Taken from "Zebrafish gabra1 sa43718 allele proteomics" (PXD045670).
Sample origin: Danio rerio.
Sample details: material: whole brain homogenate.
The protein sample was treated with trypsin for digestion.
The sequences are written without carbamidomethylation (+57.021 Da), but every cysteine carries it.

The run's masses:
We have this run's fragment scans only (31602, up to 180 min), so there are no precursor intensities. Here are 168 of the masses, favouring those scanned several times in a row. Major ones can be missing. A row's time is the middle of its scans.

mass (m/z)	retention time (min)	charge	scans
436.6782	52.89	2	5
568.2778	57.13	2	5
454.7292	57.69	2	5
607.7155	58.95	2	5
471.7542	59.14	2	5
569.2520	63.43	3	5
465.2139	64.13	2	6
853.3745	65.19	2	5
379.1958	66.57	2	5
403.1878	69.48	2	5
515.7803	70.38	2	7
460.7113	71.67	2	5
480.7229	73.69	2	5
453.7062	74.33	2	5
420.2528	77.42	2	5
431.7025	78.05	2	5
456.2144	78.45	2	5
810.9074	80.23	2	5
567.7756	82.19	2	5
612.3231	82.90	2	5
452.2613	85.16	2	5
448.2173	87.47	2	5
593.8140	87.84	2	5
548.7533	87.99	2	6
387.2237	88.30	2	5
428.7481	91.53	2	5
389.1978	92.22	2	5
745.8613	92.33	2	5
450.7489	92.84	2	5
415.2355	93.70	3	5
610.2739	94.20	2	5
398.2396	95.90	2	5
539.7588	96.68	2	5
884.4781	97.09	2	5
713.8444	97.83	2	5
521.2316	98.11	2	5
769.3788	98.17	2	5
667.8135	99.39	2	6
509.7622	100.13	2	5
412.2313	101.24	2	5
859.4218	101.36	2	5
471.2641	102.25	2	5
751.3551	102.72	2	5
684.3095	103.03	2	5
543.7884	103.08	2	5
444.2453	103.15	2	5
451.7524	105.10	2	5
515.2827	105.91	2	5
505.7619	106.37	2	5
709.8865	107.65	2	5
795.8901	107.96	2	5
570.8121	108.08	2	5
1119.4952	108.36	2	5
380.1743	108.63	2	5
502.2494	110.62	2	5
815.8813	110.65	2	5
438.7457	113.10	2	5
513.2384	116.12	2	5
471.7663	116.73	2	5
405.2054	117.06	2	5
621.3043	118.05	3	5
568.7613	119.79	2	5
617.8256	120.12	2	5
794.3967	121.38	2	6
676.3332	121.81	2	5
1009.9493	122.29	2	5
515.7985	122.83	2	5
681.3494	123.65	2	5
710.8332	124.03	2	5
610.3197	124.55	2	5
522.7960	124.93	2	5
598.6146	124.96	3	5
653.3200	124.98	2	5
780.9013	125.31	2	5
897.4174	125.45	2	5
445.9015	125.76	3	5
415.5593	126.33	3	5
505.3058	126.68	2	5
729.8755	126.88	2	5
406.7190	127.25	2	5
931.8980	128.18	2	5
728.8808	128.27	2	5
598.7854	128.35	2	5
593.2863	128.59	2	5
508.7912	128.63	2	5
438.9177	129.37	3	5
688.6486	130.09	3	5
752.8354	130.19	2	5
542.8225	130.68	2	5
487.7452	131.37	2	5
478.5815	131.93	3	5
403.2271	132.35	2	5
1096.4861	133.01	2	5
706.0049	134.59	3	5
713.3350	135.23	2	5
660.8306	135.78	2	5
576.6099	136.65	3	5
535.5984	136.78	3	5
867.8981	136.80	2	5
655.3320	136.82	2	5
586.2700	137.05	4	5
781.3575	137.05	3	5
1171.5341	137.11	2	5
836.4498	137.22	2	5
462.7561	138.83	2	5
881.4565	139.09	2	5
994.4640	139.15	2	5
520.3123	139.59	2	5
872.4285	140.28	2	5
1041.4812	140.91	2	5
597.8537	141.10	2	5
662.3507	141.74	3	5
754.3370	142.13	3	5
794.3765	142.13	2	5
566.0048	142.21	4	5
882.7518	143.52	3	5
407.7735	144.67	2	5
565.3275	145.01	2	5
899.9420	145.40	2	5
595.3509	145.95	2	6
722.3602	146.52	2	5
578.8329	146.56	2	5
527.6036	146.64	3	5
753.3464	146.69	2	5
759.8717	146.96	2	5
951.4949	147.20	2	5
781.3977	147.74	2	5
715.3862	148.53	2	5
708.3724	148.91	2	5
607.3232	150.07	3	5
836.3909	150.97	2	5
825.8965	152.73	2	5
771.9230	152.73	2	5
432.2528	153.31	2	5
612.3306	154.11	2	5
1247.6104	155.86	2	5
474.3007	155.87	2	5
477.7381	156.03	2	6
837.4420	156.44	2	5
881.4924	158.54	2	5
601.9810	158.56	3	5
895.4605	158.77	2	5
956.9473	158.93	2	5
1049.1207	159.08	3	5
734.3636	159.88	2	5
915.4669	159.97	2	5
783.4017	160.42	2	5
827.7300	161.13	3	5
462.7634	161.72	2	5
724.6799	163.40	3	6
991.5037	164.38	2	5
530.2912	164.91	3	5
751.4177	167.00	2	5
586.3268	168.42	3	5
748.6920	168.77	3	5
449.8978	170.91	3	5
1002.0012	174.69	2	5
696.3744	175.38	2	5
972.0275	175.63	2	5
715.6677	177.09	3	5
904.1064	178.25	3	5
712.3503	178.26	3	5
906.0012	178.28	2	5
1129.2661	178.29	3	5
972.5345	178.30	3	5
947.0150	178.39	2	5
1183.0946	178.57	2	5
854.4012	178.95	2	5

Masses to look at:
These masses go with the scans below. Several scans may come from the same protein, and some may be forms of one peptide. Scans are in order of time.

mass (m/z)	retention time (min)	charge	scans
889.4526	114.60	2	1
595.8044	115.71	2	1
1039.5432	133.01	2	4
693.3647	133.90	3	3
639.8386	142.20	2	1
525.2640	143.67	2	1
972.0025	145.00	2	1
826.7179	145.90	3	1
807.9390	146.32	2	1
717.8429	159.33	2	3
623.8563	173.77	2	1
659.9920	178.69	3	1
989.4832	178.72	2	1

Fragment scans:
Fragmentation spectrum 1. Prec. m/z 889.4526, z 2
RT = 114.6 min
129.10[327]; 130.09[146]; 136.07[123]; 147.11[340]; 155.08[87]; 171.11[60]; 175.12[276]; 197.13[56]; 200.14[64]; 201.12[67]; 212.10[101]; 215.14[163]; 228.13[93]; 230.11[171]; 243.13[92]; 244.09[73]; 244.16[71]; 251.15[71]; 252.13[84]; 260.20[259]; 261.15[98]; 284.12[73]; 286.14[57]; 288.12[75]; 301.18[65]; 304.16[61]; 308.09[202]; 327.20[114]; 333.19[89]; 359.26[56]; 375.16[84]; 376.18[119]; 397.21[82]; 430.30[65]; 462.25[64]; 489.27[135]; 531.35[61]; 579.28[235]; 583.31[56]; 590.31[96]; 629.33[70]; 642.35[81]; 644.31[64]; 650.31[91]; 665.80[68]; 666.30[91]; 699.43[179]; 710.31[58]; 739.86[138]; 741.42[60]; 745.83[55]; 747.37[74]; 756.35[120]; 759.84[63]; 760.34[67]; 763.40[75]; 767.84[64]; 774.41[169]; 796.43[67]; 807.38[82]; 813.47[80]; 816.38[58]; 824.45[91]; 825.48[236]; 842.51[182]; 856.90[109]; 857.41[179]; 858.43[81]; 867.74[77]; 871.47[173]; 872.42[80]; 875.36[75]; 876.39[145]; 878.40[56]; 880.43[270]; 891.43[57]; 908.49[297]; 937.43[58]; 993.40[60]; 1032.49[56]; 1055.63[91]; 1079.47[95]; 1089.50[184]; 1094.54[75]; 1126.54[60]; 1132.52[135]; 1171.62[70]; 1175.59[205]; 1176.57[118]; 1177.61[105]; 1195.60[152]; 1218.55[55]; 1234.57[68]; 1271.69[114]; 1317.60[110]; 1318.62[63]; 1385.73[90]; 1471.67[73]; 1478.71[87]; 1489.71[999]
Top candidate: GATYNTDNKNPATAVLK (confidence 0.90)
Fragment matches:
mz,ion
129.10,y1-H2O
130.09,y1-NH3
136.07,imm Y
147.11,y1
212.10,b3-H2O
230.11,b3
260.20,y2
359.26,y3
375.16,b4-H2O
430.30,y4
531.35,y5
665.80,b13-H2O++
666.30,b13-NH3++
699.43,y7
710.31,b14++
807.38,b16-H2O++
813.47,y8
1055.63,y10
1079.47,b10
1271.69,y12
1385.73,y13

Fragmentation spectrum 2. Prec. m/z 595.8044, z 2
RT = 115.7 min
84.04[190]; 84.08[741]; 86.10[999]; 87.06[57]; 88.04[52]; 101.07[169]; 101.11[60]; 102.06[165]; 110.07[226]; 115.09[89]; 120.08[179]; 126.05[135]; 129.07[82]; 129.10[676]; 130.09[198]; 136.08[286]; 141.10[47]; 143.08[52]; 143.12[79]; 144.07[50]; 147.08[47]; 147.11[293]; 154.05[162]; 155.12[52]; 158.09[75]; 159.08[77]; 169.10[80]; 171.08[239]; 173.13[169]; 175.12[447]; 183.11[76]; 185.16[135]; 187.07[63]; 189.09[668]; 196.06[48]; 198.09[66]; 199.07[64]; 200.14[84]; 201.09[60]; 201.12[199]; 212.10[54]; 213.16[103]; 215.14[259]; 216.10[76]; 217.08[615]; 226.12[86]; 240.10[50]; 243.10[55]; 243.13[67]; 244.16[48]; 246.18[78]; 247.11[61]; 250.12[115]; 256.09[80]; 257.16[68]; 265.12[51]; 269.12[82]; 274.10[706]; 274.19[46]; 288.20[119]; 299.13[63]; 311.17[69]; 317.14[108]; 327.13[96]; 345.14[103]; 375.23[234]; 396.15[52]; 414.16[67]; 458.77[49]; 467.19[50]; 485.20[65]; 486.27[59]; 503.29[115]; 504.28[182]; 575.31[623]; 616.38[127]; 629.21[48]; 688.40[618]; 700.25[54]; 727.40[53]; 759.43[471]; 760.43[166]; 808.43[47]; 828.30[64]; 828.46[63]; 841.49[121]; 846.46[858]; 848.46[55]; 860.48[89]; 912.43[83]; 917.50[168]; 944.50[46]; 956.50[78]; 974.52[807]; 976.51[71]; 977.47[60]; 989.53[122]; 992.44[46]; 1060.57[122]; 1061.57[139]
Top candidate: SEGASALAETVR (confidence 0.99)
Fragment matches:
mz,ion
84.04,imm E-H2O
86.10,imm L/I
101.07,int(GA-CO)
102.06,imm E
129.07,int(GA)
158.09,y1-NH3
159.08,int(AS)
173.13,int(TV-CO)
175.12,y1
183.11,int(TV-H2O)
187.07,int(EG)
189.09,a2
198.09,int(GAS-H2O)
199.07,b2-H2O
201.09,int(AE)
201.12,int(TV)
216.10,int(GAS)
217.08,b2
256.09,b3-H2O
257.16,y2-NH3
274.10,b3
274.19,y2
317.14,a4
327.13,b4-H2O
345.14,b4
375.23,y3
414.16,b5-H2O
485.20,b6-H2O
486.27,y4-H2O
504.28,y4
575.31,y5
688.40,y6
759.43,y7
828.46,y8-H2O
846.46,y8
917.50,y9
974.52,y10

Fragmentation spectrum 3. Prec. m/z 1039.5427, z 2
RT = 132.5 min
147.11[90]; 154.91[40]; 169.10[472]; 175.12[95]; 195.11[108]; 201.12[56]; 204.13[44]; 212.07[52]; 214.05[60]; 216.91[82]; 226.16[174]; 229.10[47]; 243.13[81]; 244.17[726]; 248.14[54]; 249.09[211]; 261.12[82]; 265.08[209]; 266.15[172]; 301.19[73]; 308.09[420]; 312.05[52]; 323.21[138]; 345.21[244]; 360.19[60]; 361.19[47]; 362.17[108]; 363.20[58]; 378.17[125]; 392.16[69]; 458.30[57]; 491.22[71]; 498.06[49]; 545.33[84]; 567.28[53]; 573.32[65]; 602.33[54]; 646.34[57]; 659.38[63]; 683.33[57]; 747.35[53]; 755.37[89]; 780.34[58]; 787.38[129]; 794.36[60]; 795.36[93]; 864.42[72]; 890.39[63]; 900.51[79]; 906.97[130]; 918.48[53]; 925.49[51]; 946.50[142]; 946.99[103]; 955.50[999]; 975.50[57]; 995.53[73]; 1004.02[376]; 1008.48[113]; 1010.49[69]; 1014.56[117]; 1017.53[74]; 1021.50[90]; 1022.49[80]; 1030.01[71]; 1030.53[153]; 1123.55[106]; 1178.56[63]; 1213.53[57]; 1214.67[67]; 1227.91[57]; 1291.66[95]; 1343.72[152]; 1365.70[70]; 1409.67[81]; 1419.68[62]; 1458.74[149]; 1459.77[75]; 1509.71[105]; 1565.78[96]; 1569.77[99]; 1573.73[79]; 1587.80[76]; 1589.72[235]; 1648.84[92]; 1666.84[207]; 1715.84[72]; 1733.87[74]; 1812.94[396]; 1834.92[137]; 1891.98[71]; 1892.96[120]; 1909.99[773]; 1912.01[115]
Top candidate: APPPKEDESLNIQNSLTPK (confidence 0.99)
Fragment matches:
mz,ion
147.11,y1
169.10,b2
195.11,int(PP)
201.12,int(SL)
226.16,y2-H2O
244.17,y2
248.14,b3-H2O
266.15,b3
323.21,int(PPK)
345.21,y3
458.30,y4
545.33,y5
567.28,int(PPKED)
602.33,b6-H2O
646.34,b12++
659.38,y6
864.42,b8
900.51,y8
906.97,y16++
946.50,y17-H2O++
946.99,y17-NH3++
955.50,y17++
1004.02,y18++
1014.56,y9
1030.53,precursor-H2O++
1178.56,b11
1214.67,y11
1291.66,b12
1343.72,y12
1458.74,y13
1569.77,y14-H2O
1587.80,y14
1733.87,b16
1812.94,y16
1834.92,b17
1891.98,y17-H2O
1892.96,y17-NH3
1909.99,y17

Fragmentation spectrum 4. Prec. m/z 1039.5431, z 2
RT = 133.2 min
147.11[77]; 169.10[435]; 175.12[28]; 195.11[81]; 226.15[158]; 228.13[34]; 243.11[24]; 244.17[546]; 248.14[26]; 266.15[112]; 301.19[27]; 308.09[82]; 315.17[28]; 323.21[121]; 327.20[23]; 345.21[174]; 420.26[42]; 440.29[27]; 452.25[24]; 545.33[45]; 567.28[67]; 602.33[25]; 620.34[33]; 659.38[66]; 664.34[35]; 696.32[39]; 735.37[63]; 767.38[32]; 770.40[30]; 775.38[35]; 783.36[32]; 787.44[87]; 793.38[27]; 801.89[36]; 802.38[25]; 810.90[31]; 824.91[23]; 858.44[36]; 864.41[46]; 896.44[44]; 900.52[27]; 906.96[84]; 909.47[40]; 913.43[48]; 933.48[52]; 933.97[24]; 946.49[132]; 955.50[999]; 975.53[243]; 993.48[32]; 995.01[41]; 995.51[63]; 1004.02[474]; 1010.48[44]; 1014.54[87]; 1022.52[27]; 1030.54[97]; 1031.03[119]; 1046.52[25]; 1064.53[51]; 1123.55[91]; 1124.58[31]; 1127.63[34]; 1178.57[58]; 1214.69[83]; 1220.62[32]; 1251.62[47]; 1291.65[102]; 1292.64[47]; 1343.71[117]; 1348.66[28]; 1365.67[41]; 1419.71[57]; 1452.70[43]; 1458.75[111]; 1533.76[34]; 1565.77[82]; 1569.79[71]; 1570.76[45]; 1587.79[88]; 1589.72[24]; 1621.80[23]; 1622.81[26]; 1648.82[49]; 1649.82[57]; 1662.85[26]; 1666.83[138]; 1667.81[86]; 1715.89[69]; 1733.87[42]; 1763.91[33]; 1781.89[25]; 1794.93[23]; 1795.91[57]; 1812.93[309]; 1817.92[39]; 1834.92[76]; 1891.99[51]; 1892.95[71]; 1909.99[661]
The same precursor as scan 3. Shared peaks include scan 3's y12, y13, y14, y16, y16++, y17, y17++ and y18++.
Top candidate: APPPKEDESLNIQNSLTPK (confidence 0.99)
Fragment matches:
mz,ion
147.11,y1
169.10,b2
195.11,int(PP)
226.15,y2-H2O
228.13,int(LN)
243.11,int(QN)
244.17,y2
248.14,b3-H2O
266.15,b3
315.17,int(SLN)
323.21,int(PPK)
327.20,y3-H2O
345.21,y3
420.26,int(PPPK)
440.29,y4-H2O
452.25,int(PPKE)
545.33,y5
567.28,int(PPKED)
602.33,b6-H2O
620.34,b6
659.38,y6
696.32,int(PPKEDE)
735.37,b7
767.38,b14++
770.40,y7-NH3
787.44,y7
801.89,b15-H2O++
802.38,b15-NH3++
810.90,b15++
858.44,y15++
864.41,b8
900.52,y8
906.96,y16++
946.49,y17-H2O++
955.50,y17++
995.01,y18-H2O++
995.51,y18-NH3++
1004.02,y18++
1014.54,y9
1030.54,precursor-H2O++
1031.03,precursor-NH3++
1046.52,b10-H2O
1064.53,b10
1127.63,y10
1178.57,b11
1214.69,y11
1291.65,b12
1343.71,y12
1419.71,b13
1458.75,y13
1533.76,b14
1569.79,y14-H2O
1570.76,y14-NH3
1587.79,y14
1715.89,y15
1733.87,b16
1794.93,y16-H2O
1795.91,y16-NH3
1812.93,y16
1817.92,b17-NH3
1834.92,b17
1891.99,y17-H2O
1892.95,y17-NH3
1909.99,y17

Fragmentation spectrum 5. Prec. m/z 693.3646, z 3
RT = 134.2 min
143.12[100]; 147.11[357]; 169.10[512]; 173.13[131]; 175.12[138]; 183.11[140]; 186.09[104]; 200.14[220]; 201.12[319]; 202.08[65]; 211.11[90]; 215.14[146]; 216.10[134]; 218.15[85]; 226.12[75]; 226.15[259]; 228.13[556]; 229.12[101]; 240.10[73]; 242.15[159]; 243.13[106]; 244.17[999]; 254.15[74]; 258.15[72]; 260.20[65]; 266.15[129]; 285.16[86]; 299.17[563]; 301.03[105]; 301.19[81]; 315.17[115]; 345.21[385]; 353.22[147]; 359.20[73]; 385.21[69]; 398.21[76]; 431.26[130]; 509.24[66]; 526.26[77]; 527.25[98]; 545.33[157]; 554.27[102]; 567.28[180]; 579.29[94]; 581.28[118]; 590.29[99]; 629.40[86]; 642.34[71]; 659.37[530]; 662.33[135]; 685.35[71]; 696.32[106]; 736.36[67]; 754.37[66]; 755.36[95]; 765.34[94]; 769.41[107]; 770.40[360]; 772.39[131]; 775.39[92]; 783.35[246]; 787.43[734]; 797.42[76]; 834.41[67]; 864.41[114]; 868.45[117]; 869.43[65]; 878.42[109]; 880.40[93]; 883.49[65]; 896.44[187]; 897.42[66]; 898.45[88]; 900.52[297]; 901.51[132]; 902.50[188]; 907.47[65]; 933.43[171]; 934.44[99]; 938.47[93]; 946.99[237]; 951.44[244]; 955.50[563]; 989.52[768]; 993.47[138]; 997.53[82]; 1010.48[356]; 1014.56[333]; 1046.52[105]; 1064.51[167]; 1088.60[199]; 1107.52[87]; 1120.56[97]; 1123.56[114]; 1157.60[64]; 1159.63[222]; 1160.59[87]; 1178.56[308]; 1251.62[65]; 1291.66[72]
The same neutral mass as scan 4, in a different charge state. Shared peaks include scan 4's y2, y3, y5, y6, y7, y8, y9 and y17++.
Top candidate: APPPKEDESLNIQNSLTPK (confidence 0.99)
Fragment matches:
mz,ion
147.11,y1
169.10,b2
173.13,int(SL-CO)
183.11,int(SL-H2O)
200.14,int(LN-CO)
201.12,int(SL)
202.08,int(NS)
215.14,int(LT)
226.15,y2-H2O
228.13,int(LN)
242.15,int(IQ)
244.17,y2
258.15,int(KE)
266.15,b3
315.17,int(SLN)
345.21,y3
385.21,y7-H2O++
545.33,y5
581.28,b11-NH3++
642.34,y6-NH3
659.37,y6
696.32,int(PPKEDE)
769.41,y7-H2O
770.40,y7-NH3
787.43,y7
864.41,b8
883.49,y8-NH3
898.45,y16-NH3++
900.52,y8
933.43,b9-H2O
946.99,y17-NH3++
951.44,b9
955.50,y17++
997.53,y9-NH3
1014.56,y9
1046.52,b10-H2O
1178.56,b11
1291.66,b12

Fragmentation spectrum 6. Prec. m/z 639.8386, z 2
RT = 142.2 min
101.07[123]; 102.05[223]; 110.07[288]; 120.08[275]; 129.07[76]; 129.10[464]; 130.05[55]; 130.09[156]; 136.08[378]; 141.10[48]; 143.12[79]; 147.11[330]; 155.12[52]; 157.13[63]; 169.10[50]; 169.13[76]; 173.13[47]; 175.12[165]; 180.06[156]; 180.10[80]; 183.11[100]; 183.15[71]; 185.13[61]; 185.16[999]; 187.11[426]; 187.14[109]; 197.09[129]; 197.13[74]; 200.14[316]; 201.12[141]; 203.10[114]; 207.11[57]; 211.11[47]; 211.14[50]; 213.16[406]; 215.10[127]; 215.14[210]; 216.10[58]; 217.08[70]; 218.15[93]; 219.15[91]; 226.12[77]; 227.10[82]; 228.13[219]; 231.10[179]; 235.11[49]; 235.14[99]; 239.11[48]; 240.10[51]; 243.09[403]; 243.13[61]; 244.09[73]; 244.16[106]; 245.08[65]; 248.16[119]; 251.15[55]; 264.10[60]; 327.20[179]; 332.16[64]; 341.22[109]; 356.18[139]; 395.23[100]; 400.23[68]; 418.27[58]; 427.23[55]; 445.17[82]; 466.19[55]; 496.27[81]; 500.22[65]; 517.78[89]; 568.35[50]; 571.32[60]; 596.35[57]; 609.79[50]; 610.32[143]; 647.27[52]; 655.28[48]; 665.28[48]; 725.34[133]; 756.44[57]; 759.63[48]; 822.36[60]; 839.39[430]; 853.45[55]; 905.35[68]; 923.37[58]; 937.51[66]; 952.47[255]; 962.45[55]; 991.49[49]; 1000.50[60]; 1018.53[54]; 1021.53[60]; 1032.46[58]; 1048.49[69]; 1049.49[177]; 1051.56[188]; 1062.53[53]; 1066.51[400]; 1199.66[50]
Top candidate: VLNLNDNTFTK (confidence 0.99)
Fragment matches:
mz,ion
120.08,imm F
129.10,y1-H2O
130.09,y1-NH3
147.11,y1
185.16,a2
213.16,b2
248.16,y2
327.20,b3
341.22,int(LNL)
395.23,y3
445.17,int(NDNT)
496.27,y4
610.32,y5
725.34,y6
822.36,y7-NH3
839.39,y7
952.47,y8
1048.49,y9-H2O
1049.49,y9-NH3
1066.51,y9

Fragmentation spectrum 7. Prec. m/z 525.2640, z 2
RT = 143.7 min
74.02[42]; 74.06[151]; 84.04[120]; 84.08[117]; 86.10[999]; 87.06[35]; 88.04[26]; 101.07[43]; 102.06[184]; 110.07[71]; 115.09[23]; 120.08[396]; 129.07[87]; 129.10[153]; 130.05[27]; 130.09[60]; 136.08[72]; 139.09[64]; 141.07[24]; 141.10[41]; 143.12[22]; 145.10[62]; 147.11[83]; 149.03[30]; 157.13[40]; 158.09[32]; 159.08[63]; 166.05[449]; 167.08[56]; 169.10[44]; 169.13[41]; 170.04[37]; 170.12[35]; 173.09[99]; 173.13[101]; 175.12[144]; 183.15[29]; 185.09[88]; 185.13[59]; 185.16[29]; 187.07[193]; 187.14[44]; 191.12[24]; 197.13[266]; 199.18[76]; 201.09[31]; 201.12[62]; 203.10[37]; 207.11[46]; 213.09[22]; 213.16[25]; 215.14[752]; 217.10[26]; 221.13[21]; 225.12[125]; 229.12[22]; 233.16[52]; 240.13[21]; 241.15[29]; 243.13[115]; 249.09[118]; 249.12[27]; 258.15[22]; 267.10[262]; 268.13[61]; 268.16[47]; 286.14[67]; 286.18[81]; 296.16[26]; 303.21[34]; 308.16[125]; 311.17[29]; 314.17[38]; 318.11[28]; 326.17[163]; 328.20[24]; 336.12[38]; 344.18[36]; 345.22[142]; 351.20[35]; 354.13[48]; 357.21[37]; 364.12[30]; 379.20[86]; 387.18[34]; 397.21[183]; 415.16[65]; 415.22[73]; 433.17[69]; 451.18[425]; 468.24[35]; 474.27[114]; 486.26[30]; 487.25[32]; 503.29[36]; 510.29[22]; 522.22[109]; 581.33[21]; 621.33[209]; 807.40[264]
Top candidate: EIGEFEGLR (confidence 0.90)
Fragment matches:
mz,ion
84.04,imm E-H2O
86.10,imm L/I
102.06,a1
120.08,imm F
158.09,y1-NH3
175.12,y1
215.14,a2
225.12,b2-H2O
243.13,b2
311.17,y5++
328.20,y3-NH3
345.22,y3
474.27,y4
621.33,y5
807.40,y7

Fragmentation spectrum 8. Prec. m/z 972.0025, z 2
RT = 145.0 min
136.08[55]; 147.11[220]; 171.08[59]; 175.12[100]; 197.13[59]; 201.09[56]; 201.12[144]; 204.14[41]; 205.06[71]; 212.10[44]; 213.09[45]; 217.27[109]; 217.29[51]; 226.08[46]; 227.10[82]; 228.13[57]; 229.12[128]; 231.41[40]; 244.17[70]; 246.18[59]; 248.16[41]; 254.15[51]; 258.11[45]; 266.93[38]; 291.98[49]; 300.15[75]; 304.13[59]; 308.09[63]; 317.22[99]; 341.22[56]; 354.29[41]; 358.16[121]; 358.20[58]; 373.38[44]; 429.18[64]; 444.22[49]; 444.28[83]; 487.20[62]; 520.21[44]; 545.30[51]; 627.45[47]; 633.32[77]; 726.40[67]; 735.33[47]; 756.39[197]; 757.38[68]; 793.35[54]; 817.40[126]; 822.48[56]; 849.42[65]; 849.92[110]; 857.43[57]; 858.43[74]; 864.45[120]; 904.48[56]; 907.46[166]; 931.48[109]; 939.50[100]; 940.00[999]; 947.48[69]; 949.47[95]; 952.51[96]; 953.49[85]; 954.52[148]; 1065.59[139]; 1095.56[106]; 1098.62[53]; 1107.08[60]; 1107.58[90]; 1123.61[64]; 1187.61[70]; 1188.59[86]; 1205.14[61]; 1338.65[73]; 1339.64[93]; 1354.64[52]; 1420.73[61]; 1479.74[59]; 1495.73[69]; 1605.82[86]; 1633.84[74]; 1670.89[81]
Top candidate: DLEIERPVLGM(ox)NENAVK (confidence 0.98)
Fragment matches:
mz,ion
147.11,y1
201.12,a2
229.12,b2
246.18,y2
317.22,y3
358.16,b3
756.39,b6
757.38,y7-CH4SO
849.42,b15++
849.92,b15++ iso1
940.00,precursor-CH4SO++
952.51,b8
1065.59,b9
1123.61,y11-CH4SO
1187.61,y11

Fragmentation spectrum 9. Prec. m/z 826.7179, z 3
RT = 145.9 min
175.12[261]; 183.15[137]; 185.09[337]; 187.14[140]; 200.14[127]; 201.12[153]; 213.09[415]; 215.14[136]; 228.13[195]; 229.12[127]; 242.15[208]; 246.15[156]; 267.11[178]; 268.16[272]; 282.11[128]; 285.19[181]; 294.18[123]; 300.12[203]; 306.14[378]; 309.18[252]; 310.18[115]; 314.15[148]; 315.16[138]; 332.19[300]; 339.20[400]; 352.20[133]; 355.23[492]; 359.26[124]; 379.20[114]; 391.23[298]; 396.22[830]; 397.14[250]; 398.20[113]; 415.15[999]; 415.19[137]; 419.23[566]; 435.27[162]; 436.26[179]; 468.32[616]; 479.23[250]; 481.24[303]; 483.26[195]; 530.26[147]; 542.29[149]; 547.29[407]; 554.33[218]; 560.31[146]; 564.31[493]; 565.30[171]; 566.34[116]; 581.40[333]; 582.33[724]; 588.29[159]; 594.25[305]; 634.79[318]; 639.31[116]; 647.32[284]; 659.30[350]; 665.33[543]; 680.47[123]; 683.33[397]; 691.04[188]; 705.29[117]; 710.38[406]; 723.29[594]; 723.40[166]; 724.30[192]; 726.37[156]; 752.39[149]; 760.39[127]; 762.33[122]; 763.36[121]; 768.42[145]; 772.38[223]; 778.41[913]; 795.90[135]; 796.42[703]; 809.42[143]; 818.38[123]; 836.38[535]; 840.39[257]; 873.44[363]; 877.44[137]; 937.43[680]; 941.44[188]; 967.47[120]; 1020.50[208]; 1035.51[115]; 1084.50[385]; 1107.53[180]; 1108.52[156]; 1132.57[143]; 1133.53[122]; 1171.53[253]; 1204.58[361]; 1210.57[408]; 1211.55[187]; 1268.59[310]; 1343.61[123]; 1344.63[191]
Top candidate: LTHETTLPDSDPSFTLEDM(ox)GQK (confidence 0.99)
Fragment matches:
mz,ion
187.14,a2
215.14,b2
282.11,int(PDS-H2O)
300.12,int(PDS)
315.16,y3-NH3
332.19,y3
352.20,b3
415.15,int(PDSD)
479.23,y4
481.24,b4
530.26,y5-CH4SO
594.25,y5
634.79,y11++
659.30,y6-CH4SO
665.33,b6-H2O
683.33,b6
705.29,y6-H2O
723.29,y6
768.42,a7
772.38,y7-CH4SO
778.41,b7-H2O
796.42,b7
818.38,y7-H2O
836.38,y7
937.43,y8
1020.50,y9-CH4SO
1084.50,y9
1107.53,y10-CH4SO
1171.53,y10
1204.58,y11-CH4SO
1210.57,b11
1268.59,y11

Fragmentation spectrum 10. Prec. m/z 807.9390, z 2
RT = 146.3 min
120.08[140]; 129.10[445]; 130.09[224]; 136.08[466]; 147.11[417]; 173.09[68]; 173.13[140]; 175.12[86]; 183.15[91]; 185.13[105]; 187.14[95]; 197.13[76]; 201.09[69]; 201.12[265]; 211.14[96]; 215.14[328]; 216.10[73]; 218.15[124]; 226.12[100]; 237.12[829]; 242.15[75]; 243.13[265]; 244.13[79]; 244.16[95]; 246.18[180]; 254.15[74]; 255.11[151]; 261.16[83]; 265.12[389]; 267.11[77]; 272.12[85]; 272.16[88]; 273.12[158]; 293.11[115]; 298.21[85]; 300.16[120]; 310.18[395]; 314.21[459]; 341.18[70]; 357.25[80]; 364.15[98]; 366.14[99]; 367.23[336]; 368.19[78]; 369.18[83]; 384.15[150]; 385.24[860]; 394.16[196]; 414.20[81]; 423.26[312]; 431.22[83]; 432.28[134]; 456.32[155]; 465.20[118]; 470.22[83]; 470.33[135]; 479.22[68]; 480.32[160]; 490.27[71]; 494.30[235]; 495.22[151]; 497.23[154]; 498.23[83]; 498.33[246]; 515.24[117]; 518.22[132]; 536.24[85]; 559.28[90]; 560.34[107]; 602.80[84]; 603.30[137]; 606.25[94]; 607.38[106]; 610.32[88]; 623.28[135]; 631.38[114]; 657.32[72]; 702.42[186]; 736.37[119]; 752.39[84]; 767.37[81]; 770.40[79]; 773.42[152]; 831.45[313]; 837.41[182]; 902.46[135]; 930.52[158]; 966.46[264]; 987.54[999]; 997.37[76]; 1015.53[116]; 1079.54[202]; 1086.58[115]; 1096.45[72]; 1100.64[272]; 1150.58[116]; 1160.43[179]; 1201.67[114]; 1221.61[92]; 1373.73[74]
Top candidate: LEGNTIGVEAAQTIAK (confidence 0.99)
Fragment matches:
mz,ion
129.10,y1-H2O
130.09,y1-NH3
147.11,y1
201.12,y2-NH3
215.14,a2
218.15,y2
243.13,b2
255.11,int(GNT-H2O)
272.12,int(EAA)
272.16,a3
273.12,int(GNT)
300.16,b3
314.21,y3-NH3
414.20,b4
432.28,y4
497.23,b5-H2O
515.24,b5
560.34,y5
610.32,b6-H2O
631.38,y6
702.42,y7
831.45,y8
930.52,y9
987.54,y10
1100.64,y11
1201.67,y12

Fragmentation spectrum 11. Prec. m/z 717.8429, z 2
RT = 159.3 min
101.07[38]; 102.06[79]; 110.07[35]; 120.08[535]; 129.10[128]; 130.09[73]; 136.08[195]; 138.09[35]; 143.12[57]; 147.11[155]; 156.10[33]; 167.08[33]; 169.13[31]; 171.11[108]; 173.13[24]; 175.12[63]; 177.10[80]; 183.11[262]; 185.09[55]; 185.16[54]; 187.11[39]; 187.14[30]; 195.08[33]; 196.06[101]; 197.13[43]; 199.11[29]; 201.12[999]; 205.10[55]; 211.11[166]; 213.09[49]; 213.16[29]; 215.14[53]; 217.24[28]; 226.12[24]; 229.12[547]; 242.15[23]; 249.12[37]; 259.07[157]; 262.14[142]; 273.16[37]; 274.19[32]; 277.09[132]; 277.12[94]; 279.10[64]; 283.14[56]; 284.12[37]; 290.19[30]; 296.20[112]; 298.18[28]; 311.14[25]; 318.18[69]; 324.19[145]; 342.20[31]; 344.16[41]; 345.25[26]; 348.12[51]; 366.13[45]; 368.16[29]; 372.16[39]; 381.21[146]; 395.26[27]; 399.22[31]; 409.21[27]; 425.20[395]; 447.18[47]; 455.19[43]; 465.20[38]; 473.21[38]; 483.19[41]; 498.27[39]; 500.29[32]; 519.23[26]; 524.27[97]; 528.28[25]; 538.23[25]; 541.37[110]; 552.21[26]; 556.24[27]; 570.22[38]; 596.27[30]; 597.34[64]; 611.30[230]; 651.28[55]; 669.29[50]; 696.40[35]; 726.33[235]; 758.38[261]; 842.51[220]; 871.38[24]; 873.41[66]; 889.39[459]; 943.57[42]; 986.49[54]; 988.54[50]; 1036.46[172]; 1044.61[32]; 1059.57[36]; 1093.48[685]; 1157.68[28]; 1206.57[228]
Top candidate: EVIGFYDSVYDK (confidence 0.99)
Fragment matches:
mz,ion
102.06,a1
120.08,imm F
129.10,y1-H2O
130.09,y1-NH3
136.08,imm Y
143.12,int(IG-CO)
147.11,y1
171.11,int(IG)
177.10,int(GF-CO)
185.16,int(VI-CO)
187.11,int(SV)
201.12,a2
205.10,int(GF)
211.11,b2-H2O
213.16,int(VI)
229.12,b2
262.14,y2
279.10,int(YD)
283.14,int(FY-CO)
311.14,int(FY)
318.18,int(IGF)
324.19,b3-H2O
342.20,b3
348.12,int(YDS-H2O)
366.13,int(YDS)
368.16,int(GFY)
381.21,b4-H2O
399.22,b4
425.20,y3
465.20,int(YDSV)
483.19,int(GFYD)
524.27,y4
528.28,b5-H2O
538.23,y9-H2O++
611.30,y5
726.33,y6
871.38,y7-H2O
889.39,y7
1036.46,y8
1093.48,y9
1206.57,y10
Probably co-isolated: EM(ox)ITTPGFPVVVK [z=2] - b2 277.09, y3 345.25, y5 541.37, y8 842.51, y9 943.57, y10 1044.61

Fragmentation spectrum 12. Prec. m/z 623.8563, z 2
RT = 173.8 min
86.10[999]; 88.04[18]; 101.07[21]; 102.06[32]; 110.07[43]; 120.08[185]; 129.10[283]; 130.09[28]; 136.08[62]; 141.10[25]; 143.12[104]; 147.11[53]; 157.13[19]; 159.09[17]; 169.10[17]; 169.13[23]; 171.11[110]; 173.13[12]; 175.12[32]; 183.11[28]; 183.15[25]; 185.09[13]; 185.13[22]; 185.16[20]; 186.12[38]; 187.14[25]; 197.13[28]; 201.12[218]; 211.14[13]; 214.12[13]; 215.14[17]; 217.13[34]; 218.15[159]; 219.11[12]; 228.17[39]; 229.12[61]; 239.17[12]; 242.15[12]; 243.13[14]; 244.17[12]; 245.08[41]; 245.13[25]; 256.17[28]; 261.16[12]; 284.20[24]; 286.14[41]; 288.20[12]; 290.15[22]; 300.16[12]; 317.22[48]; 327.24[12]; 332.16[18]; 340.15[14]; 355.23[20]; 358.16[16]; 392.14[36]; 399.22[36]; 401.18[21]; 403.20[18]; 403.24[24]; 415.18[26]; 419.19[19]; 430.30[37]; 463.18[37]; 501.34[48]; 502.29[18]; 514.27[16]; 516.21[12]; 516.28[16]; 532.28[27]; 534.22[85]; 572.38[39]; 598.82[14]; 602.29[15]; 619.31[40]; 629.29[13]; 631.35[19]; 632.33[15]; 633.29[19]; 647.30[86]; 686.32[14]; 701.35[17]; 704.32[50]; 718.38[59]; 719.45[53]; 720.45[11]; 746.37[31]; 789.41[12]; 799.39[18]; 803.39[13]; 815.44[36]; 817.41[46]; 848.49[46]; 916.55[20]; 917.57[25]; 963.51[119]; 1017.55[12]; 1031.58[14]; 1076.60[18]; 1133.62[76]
Top candidate: IGIDEFAALVKA (confidence 0.99)
Fragment matches:
mz,ion
86.10,imm L/I
88.04,imm D
102.06,imm E
120.08,imm F
143.12,a2
157.13,int(AL-CO)
171.11,b2
185.13,int(AL)
201.12,y2-NH3
218.15,y2
219.11,int(FA)
228.17,int(VK)
229.12,int(ID)
245.08,int(DE)
256.17,int(AAL)
284.20,b3
286.14,int(GID)
290.15,int(FAA)
317.22,y3
340.15,int(IDE-H2O)
355.23,int(AALV)
358.16,int(IDE)
392.14,int(DEF)
399.22,b4
415.18,int(GIDE)
419.19,int(EFAA)
430.30,y4
463.18,int(DEFA)
501.34,y5
572.38,y6
746.37,b7
789.41,a8
799.39,b8-H2O
817.41,b8
848.49,y8
963.51,y9
1076.60,y10
1133.62,y11

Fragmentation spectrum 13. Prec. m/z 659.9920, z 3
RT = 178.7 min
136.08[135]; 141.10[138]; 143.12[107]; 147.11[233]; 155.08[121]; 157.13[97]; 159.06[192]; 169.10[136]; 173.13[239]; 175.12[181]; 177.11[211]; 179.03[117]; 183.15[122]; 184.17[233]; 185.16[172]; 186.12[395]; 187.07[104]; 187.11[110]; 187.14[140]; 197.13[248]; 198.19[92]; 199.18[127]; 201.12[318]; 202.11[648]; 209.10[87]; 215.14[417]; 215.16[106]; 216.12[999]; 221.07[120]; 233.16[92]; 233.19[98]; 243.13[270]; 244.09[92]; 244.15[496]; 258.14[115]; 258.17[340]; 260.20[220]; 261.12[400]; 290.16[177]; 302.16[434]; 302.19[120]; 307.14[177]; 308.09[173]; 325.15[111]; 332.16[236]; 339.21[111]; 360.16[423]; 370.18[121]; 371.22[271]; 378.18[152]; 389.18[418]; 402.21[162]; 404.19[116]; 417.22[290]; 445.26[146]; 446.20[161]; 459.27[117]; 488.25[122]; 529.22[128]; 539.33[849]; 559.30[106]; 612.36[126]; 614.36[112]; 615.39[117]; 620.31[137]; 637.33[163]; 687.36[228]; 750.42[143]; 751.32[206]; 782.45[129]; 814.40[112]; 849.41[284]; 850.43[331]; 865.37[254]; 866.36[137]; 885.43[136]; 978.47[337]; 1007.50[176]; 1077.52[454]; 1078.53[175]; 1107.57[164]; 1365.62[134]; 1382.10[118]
Top candidate: (ac)-AFAGVLNDADISAALEACK (confidence 0.99)
Fragment matches:
mz,ion
147.11,y1
261.12,b2
307.14,y2
332.16,b3
378.18,y3
389.18,b4
488.25,b5
620.31,y5
849.41,y8
1077.52,y10

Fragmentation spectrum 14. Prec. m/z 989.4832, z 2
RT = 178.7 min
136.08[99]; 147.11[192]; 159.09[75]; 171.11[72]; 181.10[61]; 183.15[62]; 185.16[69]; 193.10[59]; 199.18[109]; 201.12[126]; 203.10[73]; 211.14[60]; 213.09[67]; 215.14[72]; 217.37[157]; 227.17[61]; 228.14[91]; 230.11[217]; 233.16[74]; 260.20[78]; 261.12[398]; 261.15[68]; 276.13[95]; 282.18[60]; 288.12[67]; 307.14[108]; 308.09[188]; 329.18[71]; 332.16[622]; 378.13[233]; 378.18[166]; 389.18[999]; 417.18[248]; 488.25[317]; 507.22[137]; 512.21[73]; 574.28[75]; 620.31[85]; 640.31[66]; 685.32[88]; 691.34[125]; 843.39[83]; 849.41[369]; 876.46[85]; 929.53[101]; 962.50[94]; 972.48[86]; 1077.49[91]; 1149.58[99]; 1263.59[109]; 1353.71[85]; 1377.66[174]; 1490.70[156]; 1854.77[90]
The same neutral mass as scan 13, in a different charge state and at about the same time. The peaks in common include scan 13's b3, b4, b5, y1, y2, y3, y5 and y8.
Top candidate: (ac)-AFAGVLNDADISAALEACK (confidence 0.99)
Fragment matches:
mz,ion
147.11,y1
201.12,int(IS)
228.14,int(LN)
230.11,int(SAA)
261.12,b2
276.13,int(FAG)
307.14,y2
332.16,b3
378.18,y3
389.18,b4
488.25,b5
507.22,y4
620.31,y5
691.34,y6
849.41,y8
962.50,y9
1263.59,y12
1377.66,y13
1490.70,y14

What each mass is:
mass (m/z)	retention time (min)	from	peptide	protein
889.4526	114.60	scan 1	GATYNTDNKNPATAVLK	cd81a
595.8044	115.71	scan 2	SEGASALAETVR	rangap1a
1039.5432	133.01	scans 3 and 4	APPPKEDESLNIQNSLTPK	cspg5a
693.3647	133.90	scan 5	APPPKEDESLNIQNSLTPK	cspg5a
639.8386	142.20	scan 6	VLNLNDNTFTK	rangap1a
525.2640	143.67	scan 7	EIGEFEGLR	rangap1a
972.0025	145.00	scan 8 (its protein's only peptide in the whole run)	DLEIERPVLGM(ox)NENAVK	ndrg3b (rests on one peptide)
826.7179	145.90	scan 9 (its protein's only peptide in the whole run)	LTHETTLPDSDPSFTLEDM(ox)GQK	si:dkey-238c7.16 (rests on one peptide)
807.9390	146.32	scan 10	LEGNTIGVEAAQTIAK	rangap1a
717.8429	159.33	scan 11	EVIGFYDSVYDK	cd81a
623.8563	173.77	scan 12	IGIDEFAALVKA	pvalb4
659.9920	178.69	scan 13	(ac)-AFAGVLNDADISAALEACK	pvalb4
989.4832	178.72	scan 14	(ac)-AFAGVLNDADISAALEACK	pvalb4

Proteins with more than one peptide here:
- Scans 1 and 11: 2 peptides of Tetraspanin (cd81a, Q6PFU1). These scans cover residues 124-152 of its 236 residues.
- Scans 2, 6, 7 and 10: 4 peptides of Ran GTPase-activating protein 1 (rangap1a, Q08BV5). These scans cover residues 44-52, 56-71, 240-250 and 278-289 of its 570 residues.
- Scans 12, 13 and 14: 2 peptides of Parvalbumin (pvalb4, Q6IMW7). These scans cover residues 2-20 and 98-109 of its 109 residues.